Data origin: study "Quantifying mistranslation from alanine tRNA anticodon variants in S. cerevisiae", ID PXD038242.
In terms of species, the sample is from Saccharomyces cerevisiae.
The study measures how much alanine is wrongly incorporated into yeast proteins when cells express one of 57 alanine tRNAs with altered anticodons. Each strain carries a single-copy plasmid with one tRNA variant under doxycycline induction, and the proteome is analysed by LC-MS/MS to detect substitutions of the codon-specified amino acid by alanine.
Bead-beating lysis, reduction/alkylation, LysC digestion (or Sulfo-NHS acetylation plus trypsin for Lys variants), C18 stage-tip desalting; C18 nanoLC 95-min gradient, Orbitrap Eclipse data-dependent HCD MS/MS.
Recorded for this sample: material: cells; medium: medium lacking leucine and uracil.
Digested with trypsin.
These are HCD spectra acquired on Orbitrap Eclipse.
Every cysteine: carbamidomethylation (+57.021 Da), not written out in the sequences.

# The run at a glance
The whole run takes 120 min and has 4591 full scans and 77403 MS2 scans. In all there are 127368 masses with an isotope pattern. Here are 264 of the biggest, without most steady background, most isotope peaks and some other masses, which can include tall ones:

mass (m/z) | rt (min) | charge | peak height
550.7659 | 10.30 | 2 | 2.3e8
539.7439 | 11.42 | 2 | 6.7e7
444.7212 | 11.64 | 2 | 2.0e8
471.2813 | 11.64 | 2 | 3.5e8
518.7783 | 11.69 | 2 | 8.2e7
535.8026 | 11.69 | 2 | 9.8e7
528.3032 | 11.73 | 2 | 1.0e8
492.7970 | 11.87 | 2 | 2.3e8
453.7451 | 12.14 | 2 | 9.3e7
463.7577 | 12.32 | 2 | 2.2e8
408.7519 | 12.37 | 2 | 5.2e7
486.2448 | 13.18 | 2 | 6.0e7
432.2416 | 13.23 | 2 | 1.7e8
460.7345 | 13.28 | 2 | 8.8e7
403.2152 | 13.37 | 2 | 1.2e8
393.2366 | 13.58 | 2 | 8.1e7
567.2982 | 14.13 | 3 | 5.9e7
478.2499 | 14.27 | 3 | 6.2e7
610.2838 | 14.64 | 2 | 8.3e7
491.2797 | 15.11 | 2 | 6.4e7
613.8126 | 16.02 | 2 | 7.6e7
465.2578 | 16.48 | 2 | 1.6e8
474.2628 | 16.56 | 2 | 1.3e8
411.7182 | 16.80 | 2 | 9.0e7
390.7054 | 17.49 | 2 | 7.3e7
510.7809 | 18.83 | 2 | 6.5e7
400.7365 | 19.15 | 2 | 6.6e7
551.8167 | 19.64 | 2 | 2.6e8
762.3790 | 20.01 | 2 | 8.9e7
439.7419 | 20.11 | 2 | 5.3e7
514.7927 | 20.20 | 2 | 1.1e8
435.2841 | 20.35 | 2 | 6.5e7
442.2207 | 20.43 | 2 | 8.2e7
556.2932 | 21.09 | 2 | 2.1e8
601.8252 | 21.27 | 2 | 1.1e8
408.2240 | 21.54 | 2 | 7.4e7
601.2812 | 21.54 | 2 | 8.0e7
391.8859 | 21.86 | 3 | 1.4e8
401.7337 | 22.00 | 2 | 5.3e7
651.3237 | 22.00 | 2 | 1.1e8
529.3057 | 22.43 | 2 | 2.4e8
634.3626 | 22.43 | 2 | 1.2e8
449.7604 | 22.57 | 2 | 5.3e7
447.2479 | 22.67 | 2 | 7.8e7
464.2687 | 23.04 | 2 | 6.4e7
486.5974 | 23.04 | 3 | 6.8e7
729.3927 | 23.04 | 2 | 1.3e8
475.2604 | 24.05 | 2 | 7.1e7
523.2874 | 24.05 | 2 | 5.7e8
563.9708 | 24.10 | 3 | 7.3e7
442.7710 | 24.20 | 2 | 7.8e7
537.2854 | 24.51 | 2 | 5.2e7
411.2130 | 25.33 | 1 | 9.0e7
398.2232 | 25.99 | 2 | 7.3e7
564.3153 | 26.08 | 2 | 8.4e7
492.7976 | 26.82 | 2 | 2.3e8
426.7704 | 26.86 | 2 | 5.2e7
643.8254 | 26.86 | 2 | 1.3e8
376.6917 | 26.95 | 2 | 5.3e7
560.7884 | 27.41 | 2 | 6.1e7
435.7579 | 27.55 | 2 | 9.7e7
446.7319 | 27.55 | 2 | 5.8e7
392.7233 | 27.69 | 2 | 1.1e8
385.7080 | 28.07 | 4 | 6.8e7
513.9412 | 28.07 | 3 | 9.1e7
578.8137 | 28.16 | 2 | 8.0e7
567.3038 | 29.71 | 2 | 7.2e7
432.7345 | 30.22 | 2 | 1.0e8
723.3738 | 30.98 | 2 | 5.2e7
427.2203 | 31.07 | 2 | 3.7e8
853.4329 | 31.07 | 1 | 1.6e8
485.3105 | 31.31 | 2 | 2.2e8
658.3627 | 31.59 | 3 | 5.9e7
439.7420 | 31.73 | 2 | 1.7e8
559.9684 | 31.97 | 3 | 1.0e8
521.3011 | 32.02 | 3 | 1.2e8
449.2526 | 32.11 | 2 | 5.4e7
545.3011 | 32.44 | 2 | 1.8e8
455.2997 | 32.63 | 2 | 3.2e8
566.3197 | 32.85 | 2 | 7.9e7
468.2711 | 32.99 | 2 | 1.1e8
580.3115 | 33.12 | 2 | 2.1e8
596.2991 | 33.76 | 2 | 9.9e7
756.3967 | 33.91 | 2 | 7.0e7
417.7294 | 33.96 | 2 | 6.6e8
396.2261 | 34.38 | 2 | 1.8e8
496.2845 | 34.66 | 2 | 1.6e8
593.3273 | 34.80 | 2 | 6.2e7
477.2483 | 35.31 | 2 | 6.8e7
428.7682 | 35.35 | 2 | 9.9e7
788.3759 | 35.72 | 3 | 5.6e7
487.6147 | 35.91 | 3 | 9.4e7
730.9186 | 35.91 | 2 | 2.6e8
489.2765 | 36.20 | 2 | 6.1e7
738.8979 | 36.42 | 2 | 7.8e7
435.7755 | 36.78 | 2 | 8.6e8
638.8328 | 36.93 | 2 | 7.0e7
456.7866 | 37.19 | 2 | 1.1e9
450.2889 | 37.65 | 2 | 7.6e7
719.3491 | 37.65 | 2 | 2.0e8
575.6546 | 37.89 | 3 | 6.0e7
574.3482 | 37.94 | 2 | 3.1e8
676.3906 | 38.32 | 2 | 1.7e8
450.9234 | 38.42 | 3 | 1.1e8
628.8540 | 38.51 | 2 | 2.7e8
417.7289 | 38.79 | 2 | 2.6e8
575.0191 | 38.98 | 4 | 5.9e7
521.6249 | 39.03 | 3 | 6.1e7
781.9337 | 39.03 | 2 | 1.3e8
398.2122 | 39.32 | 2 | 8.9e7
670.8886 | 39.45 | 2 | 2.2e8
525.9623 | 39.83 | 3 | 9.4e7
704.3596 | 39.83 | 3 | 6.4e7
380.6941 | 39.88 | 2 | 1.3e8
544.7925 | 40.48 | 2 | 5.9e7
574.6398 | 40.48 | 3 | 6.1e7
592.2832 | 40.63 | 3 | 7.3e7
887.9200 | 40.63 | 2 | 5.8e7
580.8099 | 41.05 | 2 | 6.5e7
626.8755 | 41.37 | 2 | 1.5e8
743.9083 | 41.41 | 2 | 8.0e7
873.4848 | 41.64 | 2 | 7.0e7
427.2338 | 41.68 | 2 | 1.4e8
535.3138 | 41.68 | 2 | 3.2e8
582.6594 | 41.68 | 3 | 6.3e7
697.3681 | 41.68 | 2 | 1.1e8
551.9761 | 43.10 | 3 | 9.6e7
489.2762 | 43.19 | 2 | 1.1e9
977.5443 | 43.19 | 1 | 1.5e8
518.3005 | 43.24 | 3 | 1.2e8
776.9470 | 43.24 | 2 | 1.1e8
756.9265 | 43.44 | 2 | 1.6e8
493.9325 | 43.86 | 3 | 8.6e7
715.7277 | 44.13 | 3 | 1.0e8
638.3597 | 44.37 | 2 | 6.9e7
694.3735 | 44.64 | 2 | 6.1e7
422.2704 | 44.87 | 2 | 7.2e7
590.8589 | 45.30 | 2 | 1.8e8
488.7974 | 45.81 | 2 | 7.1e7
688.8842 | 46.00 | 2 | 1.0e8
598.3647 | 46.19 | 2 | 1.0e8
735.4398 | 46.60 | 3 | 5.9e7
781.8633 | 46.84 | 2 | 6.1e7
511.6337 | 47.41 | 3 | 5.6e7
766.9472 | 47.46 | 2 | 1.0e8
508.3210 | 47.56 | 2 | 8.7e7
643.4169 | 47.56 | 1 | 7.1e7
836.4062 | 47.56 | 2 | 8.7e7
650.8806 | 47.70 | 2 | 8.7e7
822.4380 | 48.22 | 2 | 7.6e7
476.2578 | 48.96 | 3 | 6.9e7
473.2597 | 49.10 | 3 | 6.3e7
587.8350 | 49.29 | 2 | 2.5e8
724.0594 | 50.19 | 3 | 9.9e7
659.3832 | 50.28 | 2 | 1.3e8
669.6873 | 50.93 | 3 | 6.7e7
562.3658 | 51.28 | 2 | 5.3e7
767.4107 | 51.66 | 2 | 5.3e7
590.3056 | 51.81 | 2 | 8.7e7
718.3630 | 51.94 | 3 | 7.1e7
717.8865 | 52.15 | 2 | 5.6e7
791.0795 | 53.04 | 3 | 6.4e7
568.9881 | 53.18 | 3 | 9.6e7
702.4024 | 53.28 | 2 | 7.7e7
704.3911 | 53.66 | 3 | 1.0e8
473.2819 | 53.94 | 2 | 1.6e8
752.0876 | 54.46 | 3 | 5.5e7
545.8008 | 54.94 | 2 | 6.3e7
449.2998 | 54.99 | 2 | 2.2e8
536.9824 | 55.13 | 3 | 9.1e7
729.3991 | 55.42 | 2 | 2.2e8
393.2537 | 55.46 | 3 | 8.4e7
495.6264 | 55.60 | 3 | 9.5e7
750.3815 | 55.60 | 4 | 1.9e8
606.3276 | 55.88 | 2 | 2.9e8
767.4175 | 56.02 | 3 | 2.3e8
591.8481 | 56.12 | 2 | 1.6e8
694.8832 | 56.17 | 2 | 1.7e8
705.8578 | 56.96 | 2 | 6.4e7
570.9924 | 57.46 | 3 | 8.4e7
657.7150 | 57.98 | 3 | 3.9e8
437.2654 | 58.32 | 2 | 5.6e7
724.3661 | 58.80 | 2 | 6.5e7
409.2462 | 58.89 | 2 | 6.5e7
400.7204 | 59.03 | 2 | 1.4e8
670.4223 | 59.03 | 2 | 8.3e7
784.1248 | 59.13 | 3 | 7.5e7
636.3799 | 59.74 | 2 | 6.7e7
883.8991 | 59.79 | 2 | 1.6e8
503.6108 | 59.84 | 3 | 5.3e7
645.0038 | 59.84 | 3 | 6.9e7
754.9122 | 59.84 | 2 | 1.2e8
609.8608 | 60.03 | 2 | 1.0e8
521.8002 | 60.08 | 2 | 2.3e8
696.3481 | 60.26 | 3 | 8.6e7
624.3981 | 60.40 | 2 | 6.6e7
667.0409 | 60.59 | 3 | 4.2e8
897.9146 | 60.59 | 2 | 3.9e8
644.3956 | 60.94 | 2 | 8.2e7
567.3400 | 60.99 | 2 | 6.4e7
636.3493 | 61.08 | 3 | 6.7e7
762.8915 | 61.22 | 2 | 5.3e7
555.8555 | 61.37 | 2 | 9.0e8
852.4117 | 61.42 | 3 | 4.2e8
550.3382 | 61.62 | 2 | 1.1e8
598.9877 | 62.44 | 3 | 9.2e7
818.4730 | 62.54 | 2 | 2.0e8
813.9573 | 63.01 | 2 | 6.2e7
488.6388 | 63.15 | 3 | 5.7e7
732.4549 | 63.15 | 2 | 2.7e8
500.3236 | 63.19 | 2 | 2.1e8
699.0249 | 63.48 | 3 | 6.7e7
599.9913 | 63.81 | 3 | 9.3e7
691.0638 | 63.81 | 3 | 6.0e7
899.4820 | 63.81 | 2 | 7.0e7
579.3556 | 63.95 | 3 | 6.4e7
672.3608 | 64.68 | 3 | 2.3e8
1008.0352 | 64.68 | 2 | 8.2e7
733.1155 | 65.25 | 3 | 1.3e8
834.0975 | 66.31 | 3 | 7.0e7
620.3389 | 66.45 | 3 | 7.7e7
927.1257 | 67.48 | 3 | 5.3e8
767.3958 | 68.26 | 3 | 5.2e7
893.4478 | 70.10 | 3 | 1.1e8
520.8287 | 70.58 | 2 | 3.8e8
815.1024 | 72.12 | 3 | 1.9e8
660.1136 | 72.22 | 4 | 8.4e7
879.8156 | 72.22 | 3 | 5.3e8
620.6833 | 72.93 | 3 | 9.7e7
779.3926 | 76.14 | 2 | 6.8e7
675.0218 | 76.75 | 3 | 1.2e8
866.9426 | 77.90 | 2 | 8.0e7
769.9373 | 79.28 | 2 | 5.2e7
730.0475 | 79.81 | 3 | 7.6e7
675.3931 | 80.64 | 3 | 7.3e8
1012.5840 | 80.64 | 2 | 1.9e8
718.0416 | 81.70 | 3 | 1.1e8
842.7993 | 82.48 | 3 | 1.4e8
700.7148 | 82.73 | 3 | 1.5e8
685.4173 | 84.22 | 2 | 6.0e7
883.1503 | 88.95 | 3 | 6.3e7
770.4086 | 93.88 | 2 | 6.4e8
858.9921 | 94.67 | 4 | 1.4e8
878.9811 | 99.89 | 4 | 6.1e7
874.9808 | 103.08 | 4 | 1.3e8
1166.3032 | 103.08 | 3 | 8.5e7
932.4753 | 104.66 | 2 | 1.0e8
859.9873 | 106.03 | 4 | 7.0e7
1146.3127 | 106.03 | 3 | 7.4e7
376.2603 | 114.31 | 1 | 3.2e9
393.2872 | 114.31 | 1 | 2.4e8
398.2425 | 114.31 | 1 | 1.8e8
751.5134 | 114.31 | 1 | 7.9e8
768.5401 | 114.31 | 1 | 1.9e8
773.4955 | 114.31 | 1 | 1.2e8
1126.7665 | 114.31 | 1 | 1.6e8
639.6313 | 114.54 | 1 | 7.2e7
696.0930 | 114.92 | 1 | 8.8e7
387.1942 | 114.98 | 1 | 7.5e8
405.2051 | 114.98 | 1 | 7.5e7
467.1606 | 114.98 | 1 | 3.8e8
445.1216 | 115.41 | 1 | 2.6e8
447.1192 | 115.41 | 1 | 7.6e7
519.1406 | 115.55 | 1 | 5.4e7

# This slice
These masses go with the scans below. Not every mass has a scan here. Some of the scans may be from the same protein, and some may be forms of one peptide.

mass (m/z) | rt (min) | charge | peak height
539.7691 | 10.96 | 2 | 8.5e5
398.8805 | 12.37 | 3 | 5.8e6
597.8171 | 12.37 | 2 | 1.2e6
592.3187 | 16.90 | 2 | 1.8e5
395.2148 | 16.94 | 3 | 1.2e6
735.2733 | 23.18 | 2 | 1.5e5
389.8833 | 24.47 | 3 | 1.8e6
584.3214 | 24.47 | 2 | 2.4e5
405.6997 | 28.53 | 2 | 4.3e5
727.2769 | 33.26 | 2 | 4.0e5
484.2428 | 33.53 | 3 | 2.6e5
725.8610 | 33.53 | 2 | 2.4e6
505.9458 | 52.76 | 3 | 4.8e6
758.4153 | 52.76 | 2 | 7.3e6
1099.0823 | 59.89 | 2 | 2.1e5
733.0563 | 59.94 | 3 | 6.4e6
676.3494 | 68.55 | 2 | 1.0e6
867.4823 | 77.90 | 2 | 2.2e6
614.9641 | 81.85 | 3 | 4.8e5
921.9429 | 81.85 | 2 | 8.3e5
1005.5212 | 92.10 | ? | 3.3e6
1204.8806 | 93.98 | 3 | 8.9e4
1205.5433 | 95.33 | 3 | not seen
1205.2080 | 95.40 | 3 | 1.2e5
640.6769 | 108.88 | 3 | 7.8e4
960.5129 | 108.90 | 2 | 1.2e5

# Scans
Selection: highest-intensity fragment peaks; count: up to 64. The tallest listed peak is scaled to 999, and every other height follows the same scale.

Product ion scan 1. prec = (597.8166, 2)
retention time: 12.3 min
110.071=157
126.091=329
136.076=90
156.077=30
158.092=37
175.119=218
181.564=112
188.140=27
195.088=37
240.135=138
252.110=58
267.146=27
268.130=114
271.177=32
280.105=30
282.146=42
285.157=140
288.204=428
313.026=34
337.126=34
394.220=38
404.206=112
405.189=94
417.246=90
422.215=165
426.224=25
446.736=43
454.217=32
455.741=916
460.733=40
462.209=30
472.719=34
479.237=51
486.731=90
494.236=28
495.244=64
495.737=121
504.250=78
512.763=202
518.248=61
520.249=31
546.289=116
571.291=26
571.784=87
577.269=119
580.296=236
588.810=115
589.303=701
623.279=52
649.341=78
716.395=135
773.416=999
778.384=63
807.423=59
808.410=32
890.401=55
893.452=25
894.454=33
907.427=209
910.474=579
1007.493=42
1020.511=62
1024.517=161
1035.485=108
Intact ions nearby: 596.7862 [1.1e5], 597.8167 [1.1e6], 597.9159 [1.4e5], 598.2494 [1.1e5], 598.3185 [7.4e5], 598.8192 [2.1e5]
Fragment annotation: 175.119 is y(1) +R, 288.204 is y(2) +I, 417.246 is y(3) +E, 546.289 is y(4) +E, 716.395 is y(5) +K[Acetyl], 773.416 is y(6) +G, 910.474 is y(7) +H, 455.741 is y(7)(2+), 1024.517 is y(8) +N, 512.763 is y(8)(2+), 285.157 is b(2) +K[Acetyl]N, 422.215 is b(3) +H, 479.237 is b(4) +G, 649.341 is b(5) +K[Acetyl], 778.384 is b(6) +E, 907.427 is b(7) +E, 454.217 is b(7)(2+), 1020.511 is b(8) +I, 158.092 is y(1)-NH3, 271.177 is y(2)-NH3, 893.452 is y(7)-NH3, 446.736 is y(7)-H2O(2+), 1007.493 is y(8)-NH3, 504.250 is y(8)-NH3(2+), 267.146 is b(2)-H2O, 268.130 is b(2)-NH3, 404.206 is b(3)-H2O, 405.189 is b(3)-NH3, 462.209 is b(4)-NH3, 890.401 is b(7)-NH3, 394.220 is a(3), 588.810 is parent-H2O(2+), 589.303 is parent-NH3(2+), 195.088 is internal HG, 252.110 is internal NH, 494.236 is internal HGK[Acetyl]E, 110.071 is Imm-H, 126.091 is Imm-K(ac)-NH3
Plausible peptides: {"K[Acetyl]NHGK[Acetyl]EEIR": "80%", "[Acetyl]-KNHGK[Acetyl]EEIR": "10%"}
Too few site-determining ions to place the modification firmly.
Source protein: Ribonucleoside-diphosphate reductase large chain 1 (RNR1, P21524)

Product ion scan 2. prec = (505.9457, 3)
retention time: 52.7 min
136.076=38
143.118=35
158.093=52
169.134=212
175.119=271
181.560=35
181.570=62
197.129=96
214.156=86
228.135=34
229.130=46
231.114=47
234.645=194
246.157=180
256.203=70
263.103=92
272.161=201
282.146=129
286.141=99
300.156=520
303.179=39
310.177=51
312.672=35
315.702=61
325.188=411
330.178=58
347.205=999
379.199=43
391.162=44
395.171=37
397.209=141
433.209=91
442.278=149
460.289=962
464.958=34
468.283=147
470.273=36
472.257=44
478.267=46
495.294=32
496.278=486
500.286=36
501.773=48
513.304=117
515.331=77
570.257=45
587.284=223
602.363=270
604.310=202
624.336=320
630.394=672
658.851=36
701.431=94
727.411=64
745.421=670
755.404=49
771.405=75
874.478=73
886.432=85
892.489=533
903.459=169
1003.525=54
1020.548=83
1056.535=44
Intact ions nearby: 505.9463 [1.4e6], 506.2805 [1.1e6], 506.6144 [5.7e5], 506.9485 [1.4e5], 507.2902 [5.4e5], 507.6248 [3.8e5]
Fragment annotation: 175.119 is y(1) +R, 246.157 is y(2) +A, 347.205 is y(3) +T, 460.289 is y(4) +I, 630.394 is y(5) +K[Acetyl], 315.702 is y(5)(2+), 745.421 is y(6) +D, 892.489 is y(7) +F, 1020.548 is y(8) +Q, 300.156 is b(2) +K[Acetyl]E, 397.209 is b(3) +P, 496.278 is b(4) +V, 624.336 is b(5) +Q, 312.672 is b(5)(2+), 771.405 is b(6) +F, 886.432 is b(7) +D, 1056.535 is b(8) +K[Acetyl], 158.093 is y(1)-NH3, 229.130 is y(2)-NH3, 330.178 is y(3)-NH3, 442.278 is y(4)-H2O, 727.411 is y(6)-H2O, 874.478 is y(7)-H2O, 1003.525 is y(8)-NH3, 501.773 is y(8)-H2O(2+), 282.146 is b(2)-H2O, 379.199 is b(3)-H2O, 478.267 is b(4)-H2O, 143.118 is a(1), 272.161 is a(2), 468.283 is a(4), 169.134 is internal PV-CO, 197.129 is internal PV, 228.135 is internal VQ, 263.103 is internal FD, 286.141 is internal DK[Acetyl], 325.188 is internal PVQ, 391.162 is internal QFD, 433.209 is internal FDK[Acetyl], 472.257 is internal PVQF, 587.284 is internal PVQFD
Plausible peptides: {"K[Acetyl]EPVQFDK[Acetyl]ITAR": "85%", "[Acetyl]-KEPVQFDK[Acetyl]ITAR": "5%"}
Too few site-determining ions to place the modification firmly.
Source protein: Ribonucleoside-diphosphate reductase large chain 1 (RNR1, P21524)

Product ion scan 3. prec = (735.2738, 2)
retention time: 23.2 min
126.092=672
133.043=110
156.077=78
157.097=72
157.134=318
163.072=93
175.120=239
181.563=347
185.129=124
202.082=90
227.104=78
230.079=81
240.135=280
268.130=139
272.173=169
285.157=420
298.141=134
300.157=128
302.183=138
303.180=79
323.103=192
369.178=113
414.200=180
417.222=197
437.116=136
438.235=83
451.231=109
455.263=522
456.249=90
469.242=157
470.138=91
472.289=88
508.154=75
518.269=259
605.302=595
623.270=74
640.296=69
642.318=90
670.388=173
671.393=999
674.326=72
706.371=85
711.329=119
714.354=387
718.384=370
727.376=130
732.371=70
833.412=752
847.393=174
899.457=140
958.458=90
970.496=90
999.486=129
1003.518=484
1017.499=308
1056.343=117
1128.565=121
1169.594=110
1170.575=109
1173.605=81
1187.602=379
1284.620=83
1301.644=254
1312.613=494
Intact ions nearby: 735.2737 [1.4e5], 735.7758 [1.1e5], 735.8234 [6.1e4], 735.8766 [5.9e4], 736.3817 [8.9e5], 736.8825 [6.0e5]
Fragment annotation: 163.072 is y(2) +SG, 323.103 is y(3) +C, 470.138 is y(4) +M[Oxidation], 1056.343 is y(9), 185.129 is b(2) +AI, 300.157 is b(3) +D, 414.200 is b(4) +N, 640.296 is b(6) +PE, 711.329 is b(7) +A, 623.270 is b(6)-NH3, 157.134 is a(2), 133.043 is Imm-C(cam)
Plausible peptides: {"AIDNPEACEM[Oxidation]CSG": "90%"}
Source protein: Ribonucleoside-diphosphate reductase large chain 1 (RNR1, P21524)

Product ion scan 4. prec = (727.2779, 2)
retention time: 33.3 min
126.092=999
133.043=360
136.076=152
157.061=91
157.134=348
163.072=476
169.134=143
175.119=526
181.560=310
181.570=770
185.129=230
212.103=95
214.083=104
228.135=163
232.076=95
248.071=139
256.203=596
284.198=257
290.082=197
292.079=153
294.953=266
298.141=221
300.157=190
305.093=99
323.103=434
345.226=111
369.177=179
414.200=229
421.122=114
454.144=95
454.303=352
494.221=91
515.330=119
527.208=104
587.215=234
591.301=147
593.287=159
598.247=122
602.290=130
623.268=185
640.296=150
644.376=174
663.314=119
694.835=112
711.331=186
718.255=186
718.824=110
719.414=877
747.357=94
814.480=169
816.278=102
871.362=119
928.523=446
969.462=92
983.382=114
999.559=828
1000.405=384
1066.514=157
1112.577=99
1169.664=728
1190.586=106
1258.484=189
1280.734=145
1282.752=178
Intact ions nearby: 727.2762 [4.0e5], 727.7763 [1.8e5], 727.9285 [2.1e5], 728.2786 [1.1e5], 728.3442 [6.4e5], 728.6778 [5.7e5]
Compared with scan 3, the neutral mass is about 15.99 Da lighter. Shared peaks include that scan's b(2), b(3), b(4), b(6), b(7), y(2) and y(3). Shifted by that mass: scan 3's y(4) to 454.144.
Fragment annotation: 163.072 is y(2) +SG, 323.103 is y(3) +C, 454.144 is y(4) +M, 185.129 is b(2) +AI, 300.157 is b(3) +D, 414.200 is b(4) +N, 640.296 is b(6) +PE, 711.331 is b(7) +A, 871.362 is b(8) +C, 1000.405 is b(9) +E, 305.093 is y(3)-H2O, 494.221 is b(5)-NH3, 623.268 is b(6)-NH3, 983.382 is b(9)-NH3, 157.134 is a(2), 298.141 is internal PEA, 421.122 is internal CEM, 587.215 is internal PEACE, 718.255 is internal PEACEM, 133.043 is Imm-C(cam)
Plausible peptides: {"AIDNPEACEMCSG": "99%"}
Source protein: Ribonucleoside-diphosphate reductase large chain 1 (RNR1, P21524)

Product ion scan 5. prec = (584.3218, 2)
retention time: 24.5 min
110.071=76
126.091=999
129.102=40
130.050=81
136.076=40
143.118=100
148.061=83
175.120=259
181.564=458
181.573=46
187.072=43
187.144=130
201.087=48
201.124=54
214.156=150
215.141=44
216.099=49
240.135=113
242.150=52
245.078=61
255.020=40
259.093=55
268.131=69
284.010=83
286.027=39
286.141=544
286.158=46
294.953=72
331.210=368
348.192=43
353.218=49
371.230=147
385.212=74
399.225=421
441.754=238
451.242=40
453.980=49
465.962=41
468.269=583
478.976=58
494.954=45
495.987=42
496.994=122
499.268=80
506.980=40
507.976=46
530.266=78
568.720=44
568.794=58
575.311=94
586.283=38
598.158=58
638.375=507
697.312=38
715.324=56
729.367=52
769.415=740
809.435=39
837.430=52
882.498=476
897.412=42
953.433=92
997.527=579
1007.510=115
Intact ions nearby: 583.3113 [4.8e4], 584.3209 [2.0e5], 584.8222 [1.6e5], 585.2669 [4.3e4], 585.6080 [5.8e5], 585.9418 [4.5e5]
Fragment annotation: 175.120 is y(1) +R, 331.210 is y(3) +GV, 468.269 is y(4) +H, 638.375 is y(5) +K[Acetyl], 769.415 is y(6) +M, 385.212 is y(6)(2+), 882.498 is y(7) +I, 441.754 is y(7)(2+), 997.527 is y(8) +D, 499.268 is y(8)(2+), 286.141 is b(2) +K[Acetyl]D, 399.225 is b(3) +I, 530.266 is b(4) +M, 837.430 is b(6) +K[Acetyl]H, 451.242 is y(4)-NH3, 268.131 is b(2)-H2O, 143.118 is a(1), 371.230 is a(3), 809.435 is a(6), 575.311 is parent-H2O(2+), 110.071 is Imm-H, 126.091 is Imm-K(ac)-NH3
Plausible peptides: {"K[Acetyl]DIMK[Acetyl]HGVR": "90%"}
Source protein: Ribonucleoside-diphosphate reductase large chain 1 (RNR1, P21524)

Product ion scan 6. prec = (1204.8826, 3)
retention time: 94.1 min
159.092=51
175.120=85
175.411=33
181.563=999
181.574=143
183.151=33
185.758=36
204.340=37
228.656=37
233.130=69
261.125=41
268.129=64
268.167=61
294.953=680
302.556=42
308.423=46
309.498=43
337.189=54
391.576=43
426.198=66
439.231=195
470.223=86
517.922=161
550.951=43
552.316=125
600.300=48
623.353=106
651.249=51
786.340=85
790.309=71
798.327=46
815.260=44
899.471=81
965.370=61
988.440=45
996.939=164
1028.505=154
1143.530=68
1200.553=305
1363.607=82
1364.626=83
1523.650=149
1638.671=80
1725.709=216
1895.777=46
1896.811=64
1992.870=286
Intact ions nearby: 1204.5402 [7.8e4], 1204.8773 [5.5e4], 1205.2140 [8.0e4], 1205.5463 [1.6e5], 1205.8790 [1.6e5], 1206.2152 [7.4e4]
Fragment annotation: 175.120 is y(1) +R, 439.231 is y(3) +YT, 552.316 is y(4) +L, 623.353 is y(5) +A, 899.471 is y(7) +FE, 1028.505 is y(8) +E, 1143.530 is y(9) +D, 1200.553 is y(10) +G, 1363.607 is y(11) +Y, 1523.650 is y(12) +C, 1638.671 is y(13) +D, 1725.709 is y(14) +S, 1992.870 is y(17) +PGL, 996.939 is y(17)(2+), 268.167 is internal PGL, 470.223 is internal PGLSD, 159.092 is Imm-W
Plausible peptides: {"VEENGTWTLFSPTSAPGLSDCYGDEFEALYTR": "90%"}
Source protein: Ribonucleoside-diphosphate reductase large chain 1 (RNR1, P21524)

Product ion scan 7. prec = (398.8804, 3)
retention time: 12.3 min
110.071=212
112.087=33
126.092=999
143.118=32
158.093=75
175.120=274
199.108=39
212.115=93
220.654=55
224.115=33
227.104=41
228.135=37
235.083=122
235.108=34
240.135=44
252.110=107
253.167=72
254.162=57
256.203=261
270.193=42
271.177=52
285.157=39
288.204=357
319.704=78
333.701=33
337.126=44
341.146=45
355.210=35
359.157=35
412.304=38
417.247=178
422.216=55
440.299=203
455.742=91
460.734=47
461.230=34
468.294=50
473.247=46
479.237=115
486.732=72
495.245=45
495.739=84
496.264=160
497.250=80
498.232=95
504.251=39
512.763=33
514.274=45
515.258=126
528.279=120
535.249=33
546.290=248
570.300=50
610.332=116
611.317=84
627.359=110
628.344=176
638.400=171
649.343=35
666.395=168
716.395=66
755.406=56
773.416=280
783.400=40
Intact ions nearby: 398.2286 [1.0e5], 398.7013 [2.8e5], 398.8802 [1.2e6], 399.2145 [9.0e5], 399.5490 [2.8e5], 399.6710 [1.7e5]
Fragment annotation: 175.120 is y(1) +R, 288.204 is y(2) +I, 417.247 is y(3) +E, 546.290 is y(4) +E, 716.395 is y(5) +K[Acetyl], 773.416 is y(6) +G, 455.742 is y(7)(2+) +H, 512.763 is y(8)(2+) +N, 285.157 is b(2) +K[Acetyl]N, 422.216 is b(3) +H, 479.237 is b(4) +G, 649.343 is b(5) +K[Acetyl], 158.093 is y(1)-NH3, 270.193 is y(2)-H2O, 271.177 is y(2)-NH3, 528.279 is y(4)-H2O, 755.406 is y(6)-H2O, 504.251 is y(8)-NH3(2+), 461.230 is b(4)-H2O, 143.118 is a(1), 110.071 is Imm-H, 112.087 is Imm-R-NH3, 126.092 is Imm-K(ac)-NH3
Plausible peptides: {"K[Acetyl]NHGK[Acetyl]EEIR": "90%"}
Source protein: Ribonucleoside-diphosphate reductase large chain 1 (RNR1, P21524)

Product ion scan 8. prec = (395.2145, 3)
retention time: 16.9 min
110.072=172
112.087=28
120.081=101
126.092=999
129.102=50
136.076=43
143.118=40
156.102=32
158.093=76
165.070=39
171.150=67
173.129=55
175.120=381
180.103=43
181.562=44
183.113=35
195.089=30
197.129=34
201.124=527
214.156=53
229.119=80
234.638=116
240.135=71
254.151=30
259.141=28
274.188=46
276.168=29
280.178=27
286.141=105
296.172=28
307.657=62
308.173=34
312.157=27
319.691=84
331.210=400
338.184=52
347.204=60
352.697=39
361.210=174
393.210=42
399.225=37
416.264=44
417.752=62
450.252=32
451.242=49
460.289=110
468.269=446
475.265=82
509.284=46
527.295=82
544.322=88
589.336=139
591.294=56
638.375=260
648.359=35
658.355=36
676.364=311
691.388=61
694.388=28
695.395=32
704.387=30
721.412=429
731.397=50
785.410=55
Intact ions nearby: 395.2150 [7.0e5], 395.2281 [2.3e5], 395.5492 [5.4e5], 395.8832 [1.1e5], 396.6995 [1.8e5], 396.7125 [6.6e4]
Relative to scan 5, the neutral mass is about 15.99 Da heavier. Shared peaks include that scan's b(2), b(3), y(1), y(3), y(4) and y(5). Moved by the same mass, divided by the ion's charge: scan 5's y(6) to 785.410, y(6)(2+) to 393.210.
Fragment annotation: 175.120 is y(1) +R, 274.188 is y(2) +V, 331.210 is y(3) +G, 468.269 is y(4) +H, 234.638 is y(4)(2+), 638.375 is y(5) +K[Acetyl], 319.691 is y(5)(2+), 785.410 is y(6) +M[Oxidation], 393.210 is y(6)(2+), 286.141 is b(2) +K[Acetyl]D, 399.225 is b(3) +I, 158.093 is y(1)-NH3, 451.242 is y(4)-NH3, 721.412 is y(6)-CH4SO, 361.210 is y(6)-CH4SO(2+), 143.118 is a(1), 110.072 is Imm-H, 112.087 is Imm-R-NH3, 126.092 is Imm-K(ac)-NH3
Plausible peptides: {"K[Acetyl]DIM[Oxidation]K[Acetyl]HGVR": "90%"}
Source protein: Ribonucleoside-diphosphate reductase large chain 1 (RNR1, P21524)

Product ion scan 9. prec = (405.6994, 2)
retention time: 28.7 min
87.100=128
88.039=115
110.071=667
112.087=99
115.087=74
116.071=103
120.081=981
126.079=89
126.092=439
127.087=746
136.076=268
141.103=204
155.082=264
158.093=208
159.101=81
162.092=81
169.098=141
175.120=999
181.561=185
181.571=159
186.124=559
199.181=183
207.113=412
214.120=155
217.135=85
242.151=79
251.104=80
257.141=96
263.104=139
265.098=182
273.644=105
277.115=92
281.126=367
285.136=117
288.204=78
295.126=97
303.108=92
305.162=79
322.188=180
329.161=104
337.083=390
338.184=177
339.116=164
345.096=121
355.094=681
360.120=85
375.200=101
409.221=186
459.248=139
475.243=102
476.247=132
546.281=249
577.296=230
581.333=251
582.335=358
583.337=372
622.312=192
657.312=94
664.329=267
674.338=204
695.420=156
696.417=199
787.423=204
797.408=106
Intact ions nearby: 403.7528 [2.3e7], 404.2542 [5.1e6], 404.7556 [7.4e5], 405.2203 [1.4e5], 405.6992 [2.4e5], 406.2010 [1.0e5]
Fragment annotation: no assignments
Plausible peptides: unidentified

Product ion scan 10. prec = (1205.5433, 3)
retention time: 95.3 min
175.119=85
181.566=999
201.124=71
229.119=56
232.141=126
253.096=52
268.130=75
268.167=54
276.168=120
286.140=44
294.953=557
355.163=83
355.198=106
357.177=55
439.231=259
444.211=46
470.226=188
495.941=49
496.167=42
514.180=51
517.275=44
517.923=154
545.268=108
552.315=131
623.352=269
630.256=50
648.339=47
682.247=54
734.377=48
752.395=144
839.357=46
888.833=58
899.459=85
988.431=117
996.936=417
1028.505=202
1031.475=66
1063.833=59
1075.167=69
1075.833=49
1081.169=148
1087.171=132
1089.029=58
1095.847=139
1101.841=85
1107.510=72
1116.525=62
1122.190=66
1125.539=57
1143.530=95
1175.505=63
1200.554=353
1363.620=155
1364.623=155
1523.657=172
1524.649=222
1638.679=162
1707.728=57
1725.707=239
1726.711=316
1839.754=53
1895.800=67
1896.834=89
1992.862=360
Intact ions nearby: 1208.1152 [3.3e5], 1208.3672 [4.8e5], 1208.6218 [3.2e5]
Fragment annotation: 175.119 is y(1) +R, 276.168 is y(2) +T, 439.231 is y(3) +Y, 552.315 is y(4) +L, 623.352 is y(5) +A, 752.395 is y(6) +E, 899.459 is y(7) +F, 1028.505 is y(8) +E, 1143.530 is y(9) +D, 1200.554 is y(10) +G, 1363.620 is y(11) +Y, 1523.657 is y(12) +C, 1638.679 is y(13) +D, 1725.707 is y(14) +S, 1895.800 is y(16) +GL, 1992.862 is y(17) +P, 996.936 is y(17)(2+), 229.119 is b(2) +VE, 1031.475 is b(9), 734.377 is y(6)-H2O, 988.431 is y(17)-NH3(2+), 201.124 is a(2), 268.130 is internal SPT-H2O, 268.167 is internal PGL, 286.140 is internal SPT, 355.198 is internal PGLS, 357.177 is internal PTSA, 470.226 is internal PGLSD, 630.256 is internal PGLSDC, 1364.623 is y(11) 13C, 1524.649 is y(12) 13C, 1726.711 is y(14) 13C
Plausible peptides: {"VEEN[Deamidated]GTWTLFSPTSAPGLSDCYGDEFEALYTR as its M+1 isotope": "90%"}
Source protein: Ribonucleoside-diphosphate reductase large chain 1 (RNR1, P21524)

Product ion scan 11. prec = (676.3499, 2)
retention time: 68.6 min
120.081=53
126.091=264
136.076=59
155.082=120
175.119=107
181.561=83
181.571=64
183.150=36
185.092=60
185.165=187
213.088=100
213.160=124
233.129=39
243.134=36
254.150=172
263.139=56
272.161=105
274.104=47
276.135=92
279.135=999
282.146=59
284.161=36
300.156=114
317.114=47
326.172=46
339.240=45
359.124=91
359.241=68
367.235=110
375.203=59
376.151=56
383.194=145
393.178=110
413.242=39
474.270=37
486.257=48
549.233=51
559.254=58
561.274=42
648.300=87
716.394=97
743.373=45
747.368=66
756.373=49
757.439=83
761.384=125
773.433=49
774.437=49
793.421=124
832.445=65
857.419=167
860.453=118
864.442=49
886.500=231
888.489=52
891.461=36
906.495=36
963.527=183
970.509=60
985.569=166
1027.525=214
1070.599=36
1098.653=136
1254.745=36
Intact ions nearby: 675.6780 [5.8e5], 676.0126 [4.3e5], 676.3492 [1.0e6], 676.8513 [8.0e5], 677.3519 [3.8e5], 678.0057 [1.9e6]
Fragment annotation: 279.135 is y(2) +PY, 393.178 is y(3) +N, 213.160 is b(2) +VL, 486.257 is b(5) +SGE, 761.384 is b(7) +FQ, 860.453 is b(8) +V, 376.151 is y(3)-NH3, 743.373 is b(7)-H2O, 185.165 is a(2), 274.104 is internal SGE, 375.203 is internal FQV, 474.270 is internal FQVV, 120.081 is Imm-F, 136.076 is Imm-Y
Plausible peptides: {"VLSGEFQVVNPY": "99%"}
Source protein: Ribonucleoside-diphosphate reductase large chain 1 (RNR1, P21524) (or a close relative)

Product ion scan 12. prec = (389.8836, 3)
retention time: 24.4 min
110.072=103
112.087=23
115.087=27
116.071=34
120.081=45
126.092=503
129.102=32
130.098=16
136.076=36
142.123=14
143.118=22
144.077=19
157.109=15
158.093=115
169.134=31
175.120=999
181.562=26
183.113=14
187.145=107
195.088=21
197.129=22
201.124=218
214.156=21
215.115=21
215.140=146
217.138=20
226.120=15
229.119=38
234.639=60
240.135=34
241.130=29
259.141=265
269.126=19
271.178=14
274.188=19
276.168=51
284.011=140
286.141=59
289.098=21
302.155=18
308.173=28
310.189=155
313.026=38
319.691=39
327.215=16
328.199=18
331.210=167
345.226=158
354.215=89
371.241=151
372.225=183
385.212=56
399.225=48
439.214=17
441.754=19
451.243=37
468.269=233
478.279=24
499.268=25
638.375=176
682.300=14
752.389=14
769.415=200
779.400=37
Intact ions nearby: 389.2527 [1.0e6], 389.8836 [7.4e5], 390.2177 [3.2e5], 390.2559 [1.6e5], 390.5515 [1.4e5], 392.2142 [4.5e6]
Same neutral mass as scan 5, at another charge and at about the same time. Recurring here: scan 5's y(1), y(3), y(4), y(5), y(6), y(6)(2+), y(7)(2+) and y(8)(2+).
Fragment annotation: 175.120 is y(1) +R, 274.188 is y(2) +V, 331.210 is y(3) +G, 468.269 is y(4) +H, 234.639 is y(4)(2+), 638.375 is y(5) +K[Acetyl], 319.691 is y(5)(2+), 769.415 is y(6) +M, 385.212 is y(6)(2+), 441.754 is y(7)(2+) +I, 499.268 is y(8)(2+) +D, 286.141 is b(2) +K[Acetyl]D, 399.225 is b(3) +I, 157.109 is y(1)-H2O, 158.093 is y(1)-NH3, 451.243 is y(4)-NH3, 752.389 is y(6)-NH3, 439.214 is b(7)-NH3(2+), 143.118 is a(1), 195.088 is internal HG, 201.124 is internal DI-CO, 229.119 is internal DI, 302.155 is internal MK[Acetyl], 308.173 is internal K[Acetyl]H, 110.072 is Imm-H, 112.087 is Imm-R-NH3, 126.092 is Imm-K(ac)-NH3
Plausible peptides: {"K[Acetyl]DIMK[Acetyl]HGVR": "90%"}
Source protein: Ribonucleoside-diphosphate reductase large chain 1 (RNR1, P21524)

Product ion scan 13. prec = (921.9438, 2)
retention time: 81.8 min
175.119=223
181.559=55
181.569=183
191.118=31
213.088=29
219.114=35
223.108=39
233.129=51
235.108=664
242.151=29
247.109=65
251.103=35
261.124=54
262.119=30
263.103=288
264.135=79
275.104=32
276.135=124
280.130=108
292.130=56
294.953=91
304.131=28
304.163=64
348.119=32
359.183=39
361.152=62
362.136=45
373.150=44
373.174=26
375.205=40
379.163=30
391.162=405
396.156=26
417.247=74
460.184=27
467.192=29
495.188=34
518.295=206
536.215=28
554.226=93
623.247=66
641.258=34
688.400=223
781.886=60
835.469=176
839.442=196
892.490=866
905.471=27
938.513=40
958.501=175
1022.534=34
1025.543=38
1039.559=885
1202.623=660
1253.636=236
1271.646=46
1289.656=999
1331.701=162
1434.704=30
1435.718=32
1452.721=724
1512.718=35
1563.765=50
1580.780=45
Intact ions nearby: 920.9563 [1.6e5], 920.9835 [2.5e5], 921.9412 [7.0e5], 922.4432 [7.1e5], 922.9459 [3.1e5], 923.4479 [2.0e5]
Fragment annotation: 175.119 is y(1) +R, 304.163 is y(2) +E, 417.247 is y(3) +L, 518.295 is y(4) +T, 688.400 is y(5) +K[Acetyl], 835.469 is y(6) +F, 892.490 is y(7) +G, 1039.559 is y(8) +F, 1202.623 is y(9) +Y, 1289.656 is y(10) +S, 1452.721 is y(11) +Y, 1580.780 is y(12) +Q, 263.103 is b(2) +DF, 391.162 is b(3) +Q, 554.226 is b(4) +Y, 641.258 is b(5) +S, 1022.534 is y(8)-NH3, 1271.646 is y(10)-H2O, 1434.704 is y(11)-H2O, 1563.765 is y(12)-NH3, 781.886 is y(12)-H2O(2+), 373.150 is b(3)-H2O, 536.215 is b(4)-H2O, 623.247 is b(5)-H2O, 235.108 is a(2), 223.108 is internal YS-CO, 251.103 is internal YS, 264.135 is internal QY-CO, 276.135 is internal FQ, 292.130 is internal QY, 361.152 is internal QYS-H2O, 375.205 is internal GFK[Acetyl], 379.163 is internal QYS, 1435.718 is y(11)-H2O 13C
Plausible peptides: {"DFQYSYFGFK[Acetyl]TLER": "99%"}
Source protein: Ribonucleoside-diphosphate reductase large chain 1 (RNR1, P21524)

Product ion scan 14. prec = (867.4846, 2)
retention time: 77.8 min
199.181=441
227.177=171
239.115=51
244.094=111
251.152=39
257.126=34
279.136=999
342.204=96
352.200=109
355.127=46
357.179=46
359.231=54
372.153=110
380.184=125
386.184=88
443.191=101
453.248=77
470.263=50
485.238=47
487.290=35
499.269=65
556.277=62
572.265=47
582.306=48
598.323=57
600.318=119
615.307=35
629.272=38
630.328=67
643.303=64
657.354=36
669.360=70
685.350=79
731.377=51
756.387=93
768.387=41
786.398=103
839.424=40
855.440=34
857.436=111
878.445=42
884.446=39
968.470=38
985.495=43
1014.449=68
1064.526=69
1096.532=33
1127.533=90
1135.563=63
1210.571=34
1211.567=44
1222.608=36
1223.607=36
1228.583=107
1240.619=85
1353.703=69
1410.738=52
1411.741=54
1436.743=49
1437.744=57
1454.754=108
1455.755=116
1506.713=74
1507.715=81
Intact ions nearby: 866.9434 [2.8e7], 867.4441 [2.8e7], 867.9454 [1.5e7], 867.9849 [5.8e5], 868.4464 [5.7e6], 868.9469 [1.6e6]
Fragment annotation: 487.290 is y(8)(2+), 615.307 is b(6)-H2O
Plausible peptides: {"VLSGEFQVVNPYLLR": "60%"}
Source protein: Ribonucleoside-diphosphate reductase large chain 1 (RNR1, P21524) (or a close relative), if the peptide is right

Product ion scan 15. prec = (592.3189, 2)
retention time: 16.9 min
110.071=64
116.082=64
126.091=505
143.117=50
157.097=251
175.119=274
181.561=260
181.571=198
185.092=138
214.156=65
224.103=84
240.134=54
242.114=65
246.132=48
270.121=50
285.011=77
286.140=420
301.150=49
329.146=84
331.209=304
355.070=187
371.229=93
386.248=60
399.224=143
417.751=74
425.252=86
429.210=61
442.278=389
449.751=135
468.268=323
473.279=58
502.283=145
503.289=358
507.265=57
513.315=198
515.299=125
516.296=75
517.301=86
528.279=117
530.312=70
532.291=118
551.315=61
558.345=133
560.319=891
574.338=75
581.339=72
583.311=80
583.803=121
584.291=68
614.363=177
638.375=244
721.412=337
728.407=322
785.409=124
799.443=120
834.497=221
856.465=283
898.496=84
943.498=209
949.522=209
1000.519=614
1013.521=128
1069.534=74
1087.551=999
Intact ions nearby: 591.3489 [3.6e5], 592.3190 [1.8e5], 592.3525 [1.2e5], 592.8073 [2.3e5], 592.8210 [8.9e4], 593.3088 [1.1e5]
Same neutral mass as scan 8, at another charge and at about the same time. The peaks in common include that scan's b(2), b(3), y(1), y(3), y(4), y(5) and y(6).
Fragment annotation: 175.119 is y(1) +R, 331.209 is y(3) +GV, 468.268 is y(4) +H, 638.375 is y(5) +K[Acetyl], 785.409 is y(6) +M[Oxidation], 898.496 is y(7) +I, 449.751 is y(7)(2+), 1013.521 is y(8) +D, 507.265 is y(8)(2+), 286.140 is b(2) +K[Acetyl]D, 399.224 is b(3) +I, 721.412 is y(6)-CH4SO, 834.497 is y(7)-CH4SO, 417.751 is y(7)-CH4SO(2+), 949.522 is y(8)-CH4SO, 143.117 is a(1), 371.229 is a(3), 560.319 is parent-CH4SO(2+), 583.311 is parent-H2O(2+), 583.803 is parent-NH3(2+), 110.071 is Imm-H, 126.091 is Imm-K(ac)-NH3
Plausible peptides: {"K[Acetyl]DIM[Oxidation]K[Acetyl]HGVR": "90%"}
Source protein: Ribonucleoside-diphosphate reductase large chain 1 (RNR1, P21524)

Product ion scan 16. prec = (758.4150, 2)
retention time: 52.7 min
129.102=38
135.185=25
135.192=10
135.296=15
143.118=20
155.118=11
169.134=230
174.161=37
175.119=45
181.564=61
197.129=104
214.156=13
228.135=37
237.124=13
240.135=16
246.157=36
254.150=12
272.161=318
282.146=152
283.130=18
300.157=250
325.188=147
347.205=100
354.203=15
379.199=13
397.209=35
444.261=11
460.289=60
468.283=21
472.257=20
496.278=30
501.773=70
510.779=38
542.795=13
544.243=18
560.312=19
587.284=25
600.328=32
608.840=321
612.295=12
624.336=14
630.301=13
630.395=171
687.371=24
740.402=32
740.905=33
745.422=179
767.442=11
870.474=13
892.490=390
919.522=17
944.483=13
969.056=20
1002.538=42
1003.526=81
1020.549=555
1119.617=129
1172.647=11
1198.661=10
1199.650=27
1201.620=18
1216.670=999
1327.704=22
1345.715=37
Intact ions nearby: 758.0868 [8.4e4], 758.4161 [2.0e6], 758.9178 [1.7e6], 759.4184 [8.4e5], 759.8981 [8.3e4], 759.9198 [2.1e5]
Same neutral mass as scan 2, at another charge and at about the same time. Shared peaks include scan 2's y(1), y(2), y(3), y(4), y(5), y(6), y(7) and y(8).
Fragment annotation: 175.119 is y(1) +R, 246.157 is y(2) +A, 347.205 is y(3) +T, 460.289 is y(4) +I, 630.395 is y(5) +K[Acetyl], 745.422 is y(6) +D, 892.490 is y(7) +F, 1020.549 is y(8) +Q, 510.779 is y(8)(2+), 1119.617 is y(9) +V, 560.312 is y(9)(2+), 1216.670 is y(10) +P, 608.840 is y(10)(2+), 1345.715 is y(11) +E, 300.157 is b(2) +K[Acetyl]E, 397.209 is b(3) +P, 496.278 is b(4) +V, 624.336 is b(5) +Q, 1002.538 is y(8)-H2O, 1003.526 is y(8)-NH3, 501.773 is y(8)-H2O(2+), 1198.661 is y(10)-H2O, 1199.650 is y(10)-NH3, 600.328 is y(10)-NH3(2+), 1327.704 is y(11)-H2O, 282.146 is b(2)-H2O, 283.130 is b(2)-NH3, 379.199 is b(3)-H2O, 143.118 is a(1), 272.161 is a(2), 468.283 is a(4), 169.134 is internal PV-CO, 197.129 is internal PV, 228.135 is internal VQ, 325.188 is internal PVQ, 472.257 is internal PVQF, 587.284 is internal PVQFD
Plausible peptides: {"K[Acetyl]EPVQFDK[Acetyl]ITAR": "90%"}
Source protein: Ribonucleoside-diphosphate reductase large chain 1 (RNR1, P21524)

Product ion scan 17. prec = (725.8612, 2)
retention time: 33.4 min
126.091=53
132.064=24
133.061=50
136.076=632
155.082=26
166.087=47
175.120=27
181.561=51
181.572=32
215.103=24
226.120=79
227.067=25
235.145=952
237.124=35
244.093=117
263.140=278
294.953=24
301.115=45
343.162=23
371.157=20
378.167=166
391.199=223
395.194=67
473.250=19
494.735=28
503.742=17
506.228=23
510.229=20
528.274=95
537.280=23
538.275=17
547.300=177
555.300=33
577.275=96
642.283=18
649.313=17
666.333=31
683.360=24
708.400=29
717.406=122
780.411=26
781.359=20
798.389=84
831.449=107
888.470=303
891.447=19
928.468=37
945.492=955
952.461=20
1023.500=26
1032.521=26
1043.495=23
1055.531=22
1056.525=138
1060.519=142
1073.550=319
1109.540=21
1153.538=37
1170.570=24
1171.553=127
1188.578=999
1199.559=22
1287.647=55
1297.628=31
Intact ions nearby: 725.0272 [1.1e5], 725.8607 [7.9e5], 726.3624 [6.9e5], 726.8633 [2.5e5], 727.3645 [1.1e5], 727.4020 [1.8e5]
Fragment annotation: 166.087 is y(1) +F, 237.124 is y(2) +A, 391.199 is y(4) +PG, 547.300 is y(5) +R, 717.406 is y(6) +K[Acetyl], 831.449 is y(7) +N, 888.470 is y(8) +G, 945.492 is y(9) +G, 473.250 is y(9)(2+), 1073.550 is y(10) +Q, 537.280 is y(10)(2+), 1188.578 is y(11) +D, 1287.647 is y(12) +V, 263.140 is b(2) +YV, 378.167 is b(3) +D, 506.228 is b(4) +Q, 1060.519 is b(9), 928.468 is y(9)-NH3, 1056.525 is y(10)-NH3, 1170.570 is y(11)-H2O, 1171.553 is y(11)-NH3, 1043.495 is b(9)-NH3, 235.145 is a(2), 1032.521 is a(9), 155.082 is internal PG, 215.103 is internal VD, 226.120 is internal PGA, 244.093 is internal DQ, 301.115 is internal DQG, 343.162 is internal VDQ, 126.091 is Imm-K(ac)-NH3, 136.076 is Imm-Y
Plausible peptides: {"YVDQGGNK[Acetyl]RPGAF": "99%"}
Source protein: Ribonucleoside-diphosphate reductase large chain 1 (RNR1, P21524) (or a close relative)

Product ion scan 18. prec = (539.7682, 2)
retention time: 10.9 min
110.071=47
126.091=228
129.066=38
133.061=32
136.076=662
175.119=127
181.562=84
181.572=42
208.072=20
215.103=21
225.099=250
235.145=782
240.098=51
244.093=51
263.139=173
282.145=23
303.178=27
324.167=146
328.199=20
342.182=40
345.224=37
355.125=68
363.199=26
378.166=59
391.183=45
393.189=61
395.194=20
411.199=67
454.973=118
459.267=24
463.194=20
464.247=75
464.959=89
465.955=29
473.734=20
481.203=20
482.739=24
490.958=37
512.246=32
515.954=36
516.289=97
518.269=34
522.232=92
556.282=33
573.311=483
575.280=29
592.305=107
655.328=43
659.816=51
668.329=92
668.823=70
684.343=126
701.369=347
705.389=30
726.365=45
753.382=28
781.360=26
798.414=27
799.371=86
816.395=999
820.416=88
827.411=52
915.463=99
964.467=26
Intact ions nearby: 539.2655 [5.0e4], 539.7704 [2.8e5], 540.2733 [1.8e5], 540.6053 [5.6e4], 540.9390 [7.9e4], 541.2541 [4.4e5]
Compared with scan 17, the neutral mass is about 372.19 Da lighter. Shared peaks include scan 17's b(2) and b(3). Shifted by that mass: that scan's y(5) to 175.119 (y(1) here), y(6) to 345.224 (y(2) here), y(7) to 459.267 (y(3) here), y(8) to 516.289 (y(4) here), y(9) to 573.311 (y(5) here).
Fragment annotation: 175.119 is y(1) +R, 345.224 is y(2) +K[Acetyl], 459.267 is y(3) +N, 516.289 is y(4) +G, 573.311 is y(5) +G, 701.369 is y(6) +Q, 816.395 is y(7) +D, 915.463 is y(8) +V, 263.139 is b(2) +YV, 378.166 is b(3) +D, 328.199 is y(2)-NH3, 556.282 is y(5)-NH3, 684.343 is y(6)-NH3, 799.371 is y(7)-NH3, 235.145 is a(2), 215.103 is internal VD, 244.093 is internal DQ, 126.091 is Imm-K(ac)-NH3, 136.076 is Imm-Y
Plausible peptides: {"YVDQGGNK[Acetyl]R": "99%"}
Source protein: Ribonucleoside-diphosphate reductase large chain 1 (RNR1, P21524) (or a close relative)

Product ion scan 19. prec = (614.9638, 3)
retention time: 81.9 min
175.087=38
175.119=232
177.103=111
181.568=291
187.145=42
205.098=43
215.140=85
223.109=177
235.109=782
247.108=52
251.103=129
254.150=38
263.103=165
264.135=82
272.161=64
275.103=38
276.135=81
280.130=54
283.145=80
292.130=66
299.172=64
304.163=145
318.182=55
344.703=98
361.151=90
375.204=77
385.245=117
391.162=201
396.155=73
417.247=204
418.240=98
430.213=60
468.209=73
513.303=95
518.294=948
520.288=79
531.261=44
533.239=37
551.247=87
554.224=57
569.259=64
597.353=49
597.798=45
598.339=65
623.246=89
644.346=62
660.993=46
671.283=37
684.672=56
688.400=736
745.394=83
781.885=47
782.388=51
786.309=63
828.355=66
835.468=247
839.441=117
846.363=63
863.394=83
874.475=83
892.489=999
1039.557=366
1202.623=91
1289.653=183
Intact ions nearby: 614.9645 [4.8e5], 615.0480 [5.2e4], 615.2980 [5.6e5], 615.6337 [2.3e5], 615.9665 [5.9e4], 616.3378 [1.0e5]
The same neutral mass as scan 13, in a different charge state and at about the same time. The peaks in common include that scan's y(3), y(4), y(5), y(6), y(7), y(8), y(9) and y(10).
Fragment annotation: 175.119 is y(1) +R, 304.163 is y(2) +E, 417.247 is y(3) +L, 518.294 is y(4) +T, 688.400 is y(5) +K[Acetyl], 344.703 is y(5)(2+), 835.468 is y(6) +F, 418.240 is y(6)(2+), 892.489 is y(7) +G, 1039.557 is y(8) +F, 520.288 is y(8)(2+), 1202.623 is y(9) +Y, 1289.653 is y(10) +S, 263.103 is b(2) +DF, 391.162 is b(3) +Q, 554.224 is b(4) +Y, 874.475 is y(7)-H2O, 781.885 is y(12)-H2O(2+), 623.246 is b(5)-H2O, 786.309 is b(6)-H2O, 235.109 is a(2), 177.103 is internal FG-CO, 187.145 is internal TL-CO, 205.098 is internal FG, 215.140 is internal TL, 223.109 is internal YS-CO, 251.103 is internal YS, 254.150 is internal K[Acetyl]T-H2O, 264.135 is internal QY-CO, 272.161 is internal K[Acetyl]T, 276.135 is internal FQ, 292.130 is internal QY, 318.182 is internal FK[Acetyl], 375.204 is internal GFK[Acetyl], 385.245 is internal K[Acetyl]TL, 782.388 is y(12)-H2O(2+) 13C
Plausible peptides: {"DFQYSYFGFK[Acetyl]TLER": "99%"}
Source protein: Ribonucleoside-diphosphate reductase large chain 1 (RNR1, P21524)

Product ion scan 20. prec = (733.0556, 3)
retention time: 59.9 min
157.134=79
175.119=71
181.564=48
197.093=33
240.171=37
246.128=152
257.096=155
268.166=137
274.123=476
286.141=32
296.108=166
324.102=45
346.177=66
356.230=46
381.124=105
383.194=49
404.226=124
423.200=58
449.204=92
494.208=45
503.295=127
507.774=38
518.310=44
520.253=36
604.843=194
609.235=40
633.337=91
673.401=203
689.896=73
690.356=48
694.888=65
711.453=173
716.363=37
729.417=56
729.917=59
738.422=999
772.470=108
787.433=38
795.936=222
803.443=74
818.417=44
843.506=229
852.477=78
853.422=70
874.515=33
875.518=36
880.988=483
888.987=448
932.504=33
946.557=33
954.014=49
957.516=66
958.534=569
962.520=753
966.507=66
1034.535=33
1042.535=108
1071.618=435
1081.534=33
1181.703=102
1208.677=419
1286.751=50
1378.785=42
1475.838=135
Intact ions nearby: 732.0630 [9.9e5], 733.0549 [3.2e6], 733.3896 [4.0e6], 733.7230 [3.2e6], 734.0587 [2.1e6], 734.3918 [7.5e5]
Fragment annotation: 175.119 is y(1) +R, 404.226 is y(3) +TQ, 503.295 is y(4) +V, 673.401 is y(5) +K[Acetyl], 772.470 is y(6) +V, 843.506 is y(7) +A, 958.534 is y(8) +D, 1071.618 is y(9) +I, 1208.677 is y(10) +H, 604.843 is y(10)(2+), 1378.785 is y(11) +K[Acetyl], 689.896 is y(11)(2+), 1475.838 is y(12) +P, 738.422 is y(12)(2+), 795.936 is y(13)(2+) +D, 852.477 is y(14)(2+) +L, 880.988 is y(15)(2+) +G, 962.520 is y(16)(2+) +Y, 1042.535 is y(17)(2+) +C, 274.123 is b(2) +LC, 494.208 is b(4) +YG, 729.417 is y(12)-H2O(2+), 954.014 is y(16)-NH3(2+), 246.128 is a(2), 240.171 is internal PK[Acetyl]-CO, 268.166 is internal PK[Acetyl], 286.141 is internal GLD, 296.108 is internal CY-CO, 324.102 is internal CY, 381.124 is internal CYG, 383.194 is internal DPK[Acetyl], 449.204 is internal YGLD, 518.310 is internal PK[Acetyl]HI, 520.253 is internal DPK[Acetyl]H, 633.337 is internal PK[Acetyl]HID, 729.917 is y(12)-H2O(2+) 13C
Plausible peptides: {"LCYGLDPK[Acetyl]HIDAVK[Acetyl]VTQR": "90%"}
Source protein: Ribonucleoside-diphosphate reductase large chain 1 (RNR1, P21524)

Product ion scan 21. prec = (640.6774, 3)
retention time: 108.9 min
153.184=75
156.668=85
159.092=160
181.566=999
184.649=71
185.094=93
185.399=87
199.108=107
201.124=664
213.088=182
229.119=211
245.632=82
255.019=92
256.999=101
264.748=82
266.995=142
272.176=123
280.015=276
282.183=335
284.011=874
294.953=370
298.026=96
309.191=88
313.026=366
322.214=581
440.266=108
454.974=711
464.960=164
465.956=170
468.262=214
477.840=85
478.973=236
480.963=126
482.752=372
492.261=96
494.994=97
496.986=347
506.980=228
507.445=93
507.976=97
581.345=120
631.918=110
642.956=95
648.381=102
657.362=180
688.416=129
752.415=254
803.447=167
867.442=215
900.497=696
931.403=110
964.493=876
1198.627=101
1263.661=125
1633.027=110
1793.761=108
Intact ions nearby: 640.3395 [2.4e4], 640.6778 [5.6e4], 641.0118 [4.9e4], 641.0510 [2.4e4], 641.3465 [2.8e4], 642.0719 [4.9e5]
Fragment annotation: 492.261 is y(3) +M[Oxidation]K[Acetyl]R, 752.415 is y(5) +LF, 867.442 is y(6) +D, 964.493 is y(7) +P, 482.752 is y(7)(2+), 1263.661 is y(9) +WI, 229.119 is b(2) +DL, 657.362 is b(6), 688.416 is y(5)-CH4SO, 803.447 is y(6)-CH4SO, 900.497 is y(7)-CH4SO, 201.124 is a(2), 282.183 is internal PAL, 468.262 is internal PALW, 581.345 is internal PALWI, 159.092 is Imm-W
Plausible peptides: {"DLFPALWIPDLFM[Oxidation]K[Acetyl]R": "90%"}
Source protein: Ribonucleoside-diphosphate reductase large chain 1 (RNR1, P21524) (or a close relative)

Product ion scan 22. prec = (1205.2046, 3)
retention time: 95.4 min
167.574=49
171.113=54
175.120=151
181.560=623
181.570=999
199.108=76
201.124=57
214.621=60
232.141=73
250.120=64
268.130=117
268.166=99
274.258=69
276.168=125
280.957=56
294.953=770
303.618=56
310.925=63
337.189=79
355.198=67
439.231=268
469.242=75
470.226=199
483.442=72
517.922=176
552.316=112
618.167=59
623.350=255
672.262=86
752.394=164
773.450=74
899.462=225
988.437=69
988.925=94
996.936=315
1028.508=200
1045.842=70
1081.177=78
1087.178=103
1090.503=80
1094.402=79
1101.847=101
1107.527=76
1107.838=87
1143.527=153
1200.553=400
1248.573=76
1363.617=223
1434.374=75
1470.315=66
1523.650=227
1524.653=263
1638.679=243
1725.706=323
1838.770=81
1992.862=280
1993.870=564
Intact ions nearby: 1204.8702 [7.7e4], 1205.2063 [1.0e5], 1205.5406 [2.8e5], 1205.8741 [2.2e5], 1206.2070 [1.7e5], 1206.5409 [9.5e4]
Compared with scan 6, this peptide measures about 0.97 Da heavier. The peaks in common include scan 6's y(9), y(10), y(11), y(12), y(13), y(14), y(17) and y(17)(2+).
Fragment annotation: 175.120 is y(1) +R, 276.168 is y(2) +T, 439.231 is y(3) +Y, 552.316 is y(4) +L, 623.350 is y(5) +A, 752.394 is y(6) +E, 899.462 is y(7) +F, 1028.508 is y(8) +E, 1143.527 is y(9) +D, 1200.553 is y(10) +G, 1363.617 is y(11) +Y, 1523.650 is y(12) +C, 1638.679 is y(13) +D, 1725.706 is y(14) +S, 1838.770 is y(15) +L, 1992.862 is y(17) +PG, 996.936 is y(17)(2+), 201.124 is a(2), 268.166 is internal PGL, 355.198 is internal PGLS, 470.226 is internal PGLSD, 1524.653 is y(12) 13C, 1993.870 is y(17) 13C
Plausible peptides: {"VEEN[Deamidated]GTWTLFSPTSAPGLSDCYGDEFEALYTR": "90%"}
Source protein: Ribonucleoside-diphosphate reductase large chain 1 (RNR1, P21524)

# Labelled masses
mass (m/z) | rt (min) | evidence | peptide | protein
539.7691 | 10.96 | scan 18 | YVDQGGNK[Acetyl]R | RNR1 (or a close relative)
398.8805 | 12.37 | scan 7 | K[Acetyl]NHGK[Acetyl]EEIR | RNR1
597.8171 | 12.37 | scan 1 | K[Acetyl]NHGK[Acetyl]EEIR (site uncertain) | RNR1
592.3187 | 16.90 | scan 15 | K[Acetyl]DIM[Oxidation]K[Acetyl]HGVR | RNR1
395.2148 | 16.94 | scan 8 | K[Acetyl]DIM[Oxidation]K[Acetyl]HGVR | RNR1
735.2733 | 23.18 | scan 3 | AIDNPEACEM[Oxidation]CSG | RNR1
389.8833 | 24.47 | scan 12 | K[Acetyl]DIMK[Acetyl]HGVR | RNR1
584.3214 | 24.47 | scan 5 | K[Acetyl]DIMK[Acetyl]HGVR | RNR1
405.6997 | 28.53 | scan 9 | unknown | -
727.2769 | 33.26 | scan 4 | AIDNPEACEMCSG | RNR1
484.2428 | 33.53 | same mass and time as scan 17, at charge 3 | YVDQGGNK[Acetyl]RPGAF | RNR1 (or a close relative)
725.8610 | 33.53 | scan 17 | YVDQGGNK[Acetyl]RPGAF | RNR1 (or a close relative)
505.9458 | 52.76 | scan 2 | K[Acetyl]EPVQFDK[Acetyl]ITAR (site uncertain) | RNR1
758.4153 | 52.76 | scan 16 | K[Acetyl]EPVQFDK[Acetyl]ITAR | RNR1
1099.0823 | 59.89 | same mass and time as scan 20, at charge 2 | LCYGLDPK[Acetyl]HIDAVK[Acetyl]VTQR | RNR1
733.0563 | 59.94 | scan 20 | LCYGLDPK[Acetyl]HIDAVK[Acetyl]VTQR | RNR1
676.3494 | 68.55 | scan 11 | VLSGEFQVVNPY | RNR1 (or a close relative)
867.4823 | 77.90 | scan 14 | VLSGEFQVVNPYLLR (uncertain) | RNR1 (or a close relative), if the peptide is right
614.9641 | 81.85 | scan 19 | DFQYSYFGFK[Acetyl]TLER | RNR1
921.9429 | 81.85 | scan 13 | DFQYSYFGFK[Acetyl]TLER | RNR1
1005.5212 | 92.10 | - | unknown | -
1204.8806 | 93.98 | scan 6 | VEENGTWTLFSPTSAPGLSDCYGDEFEALYTR | RNR1
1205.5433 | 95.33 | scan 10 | VEEN[Deamidated]GTWTLFSPTSAPGLSDCYGDEFEALYTR as its M+1 isotope | RNR1
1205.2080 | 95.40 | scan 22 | VEEN[Deamidated]GTWTLFSPTSAPGLSDCYGDEFEALYTR | RNR1
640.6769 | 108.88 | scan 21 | DLFPALWIPDLFM[Oxidation]K[Acetyl]R | RNR1 (or a close relative)
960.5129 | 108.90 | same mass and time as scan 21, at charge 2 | DLFPALWIPDLFM[Oxidation]K[Acetyl]R | RNR1 (or a close relative)

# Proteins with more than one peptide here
- Scans 1, 2, 3, 4, 5, 6, 7, 8, 10, 11, 12, 13, 15, 16, 17, 18, 19, 20, 21 and 22: 11 peptides of Ribonucleoside-diphosphate reductase large chain 1 (RNR1, P21524). These scans cover residues 10-21, 25-42, 140-153, 285-297, 316-324, 327-373, 590-598, 633-644 and 876-888 of its 888 residues. 4 of the peptides could also come from a close relative. Scan 14 may belong here too.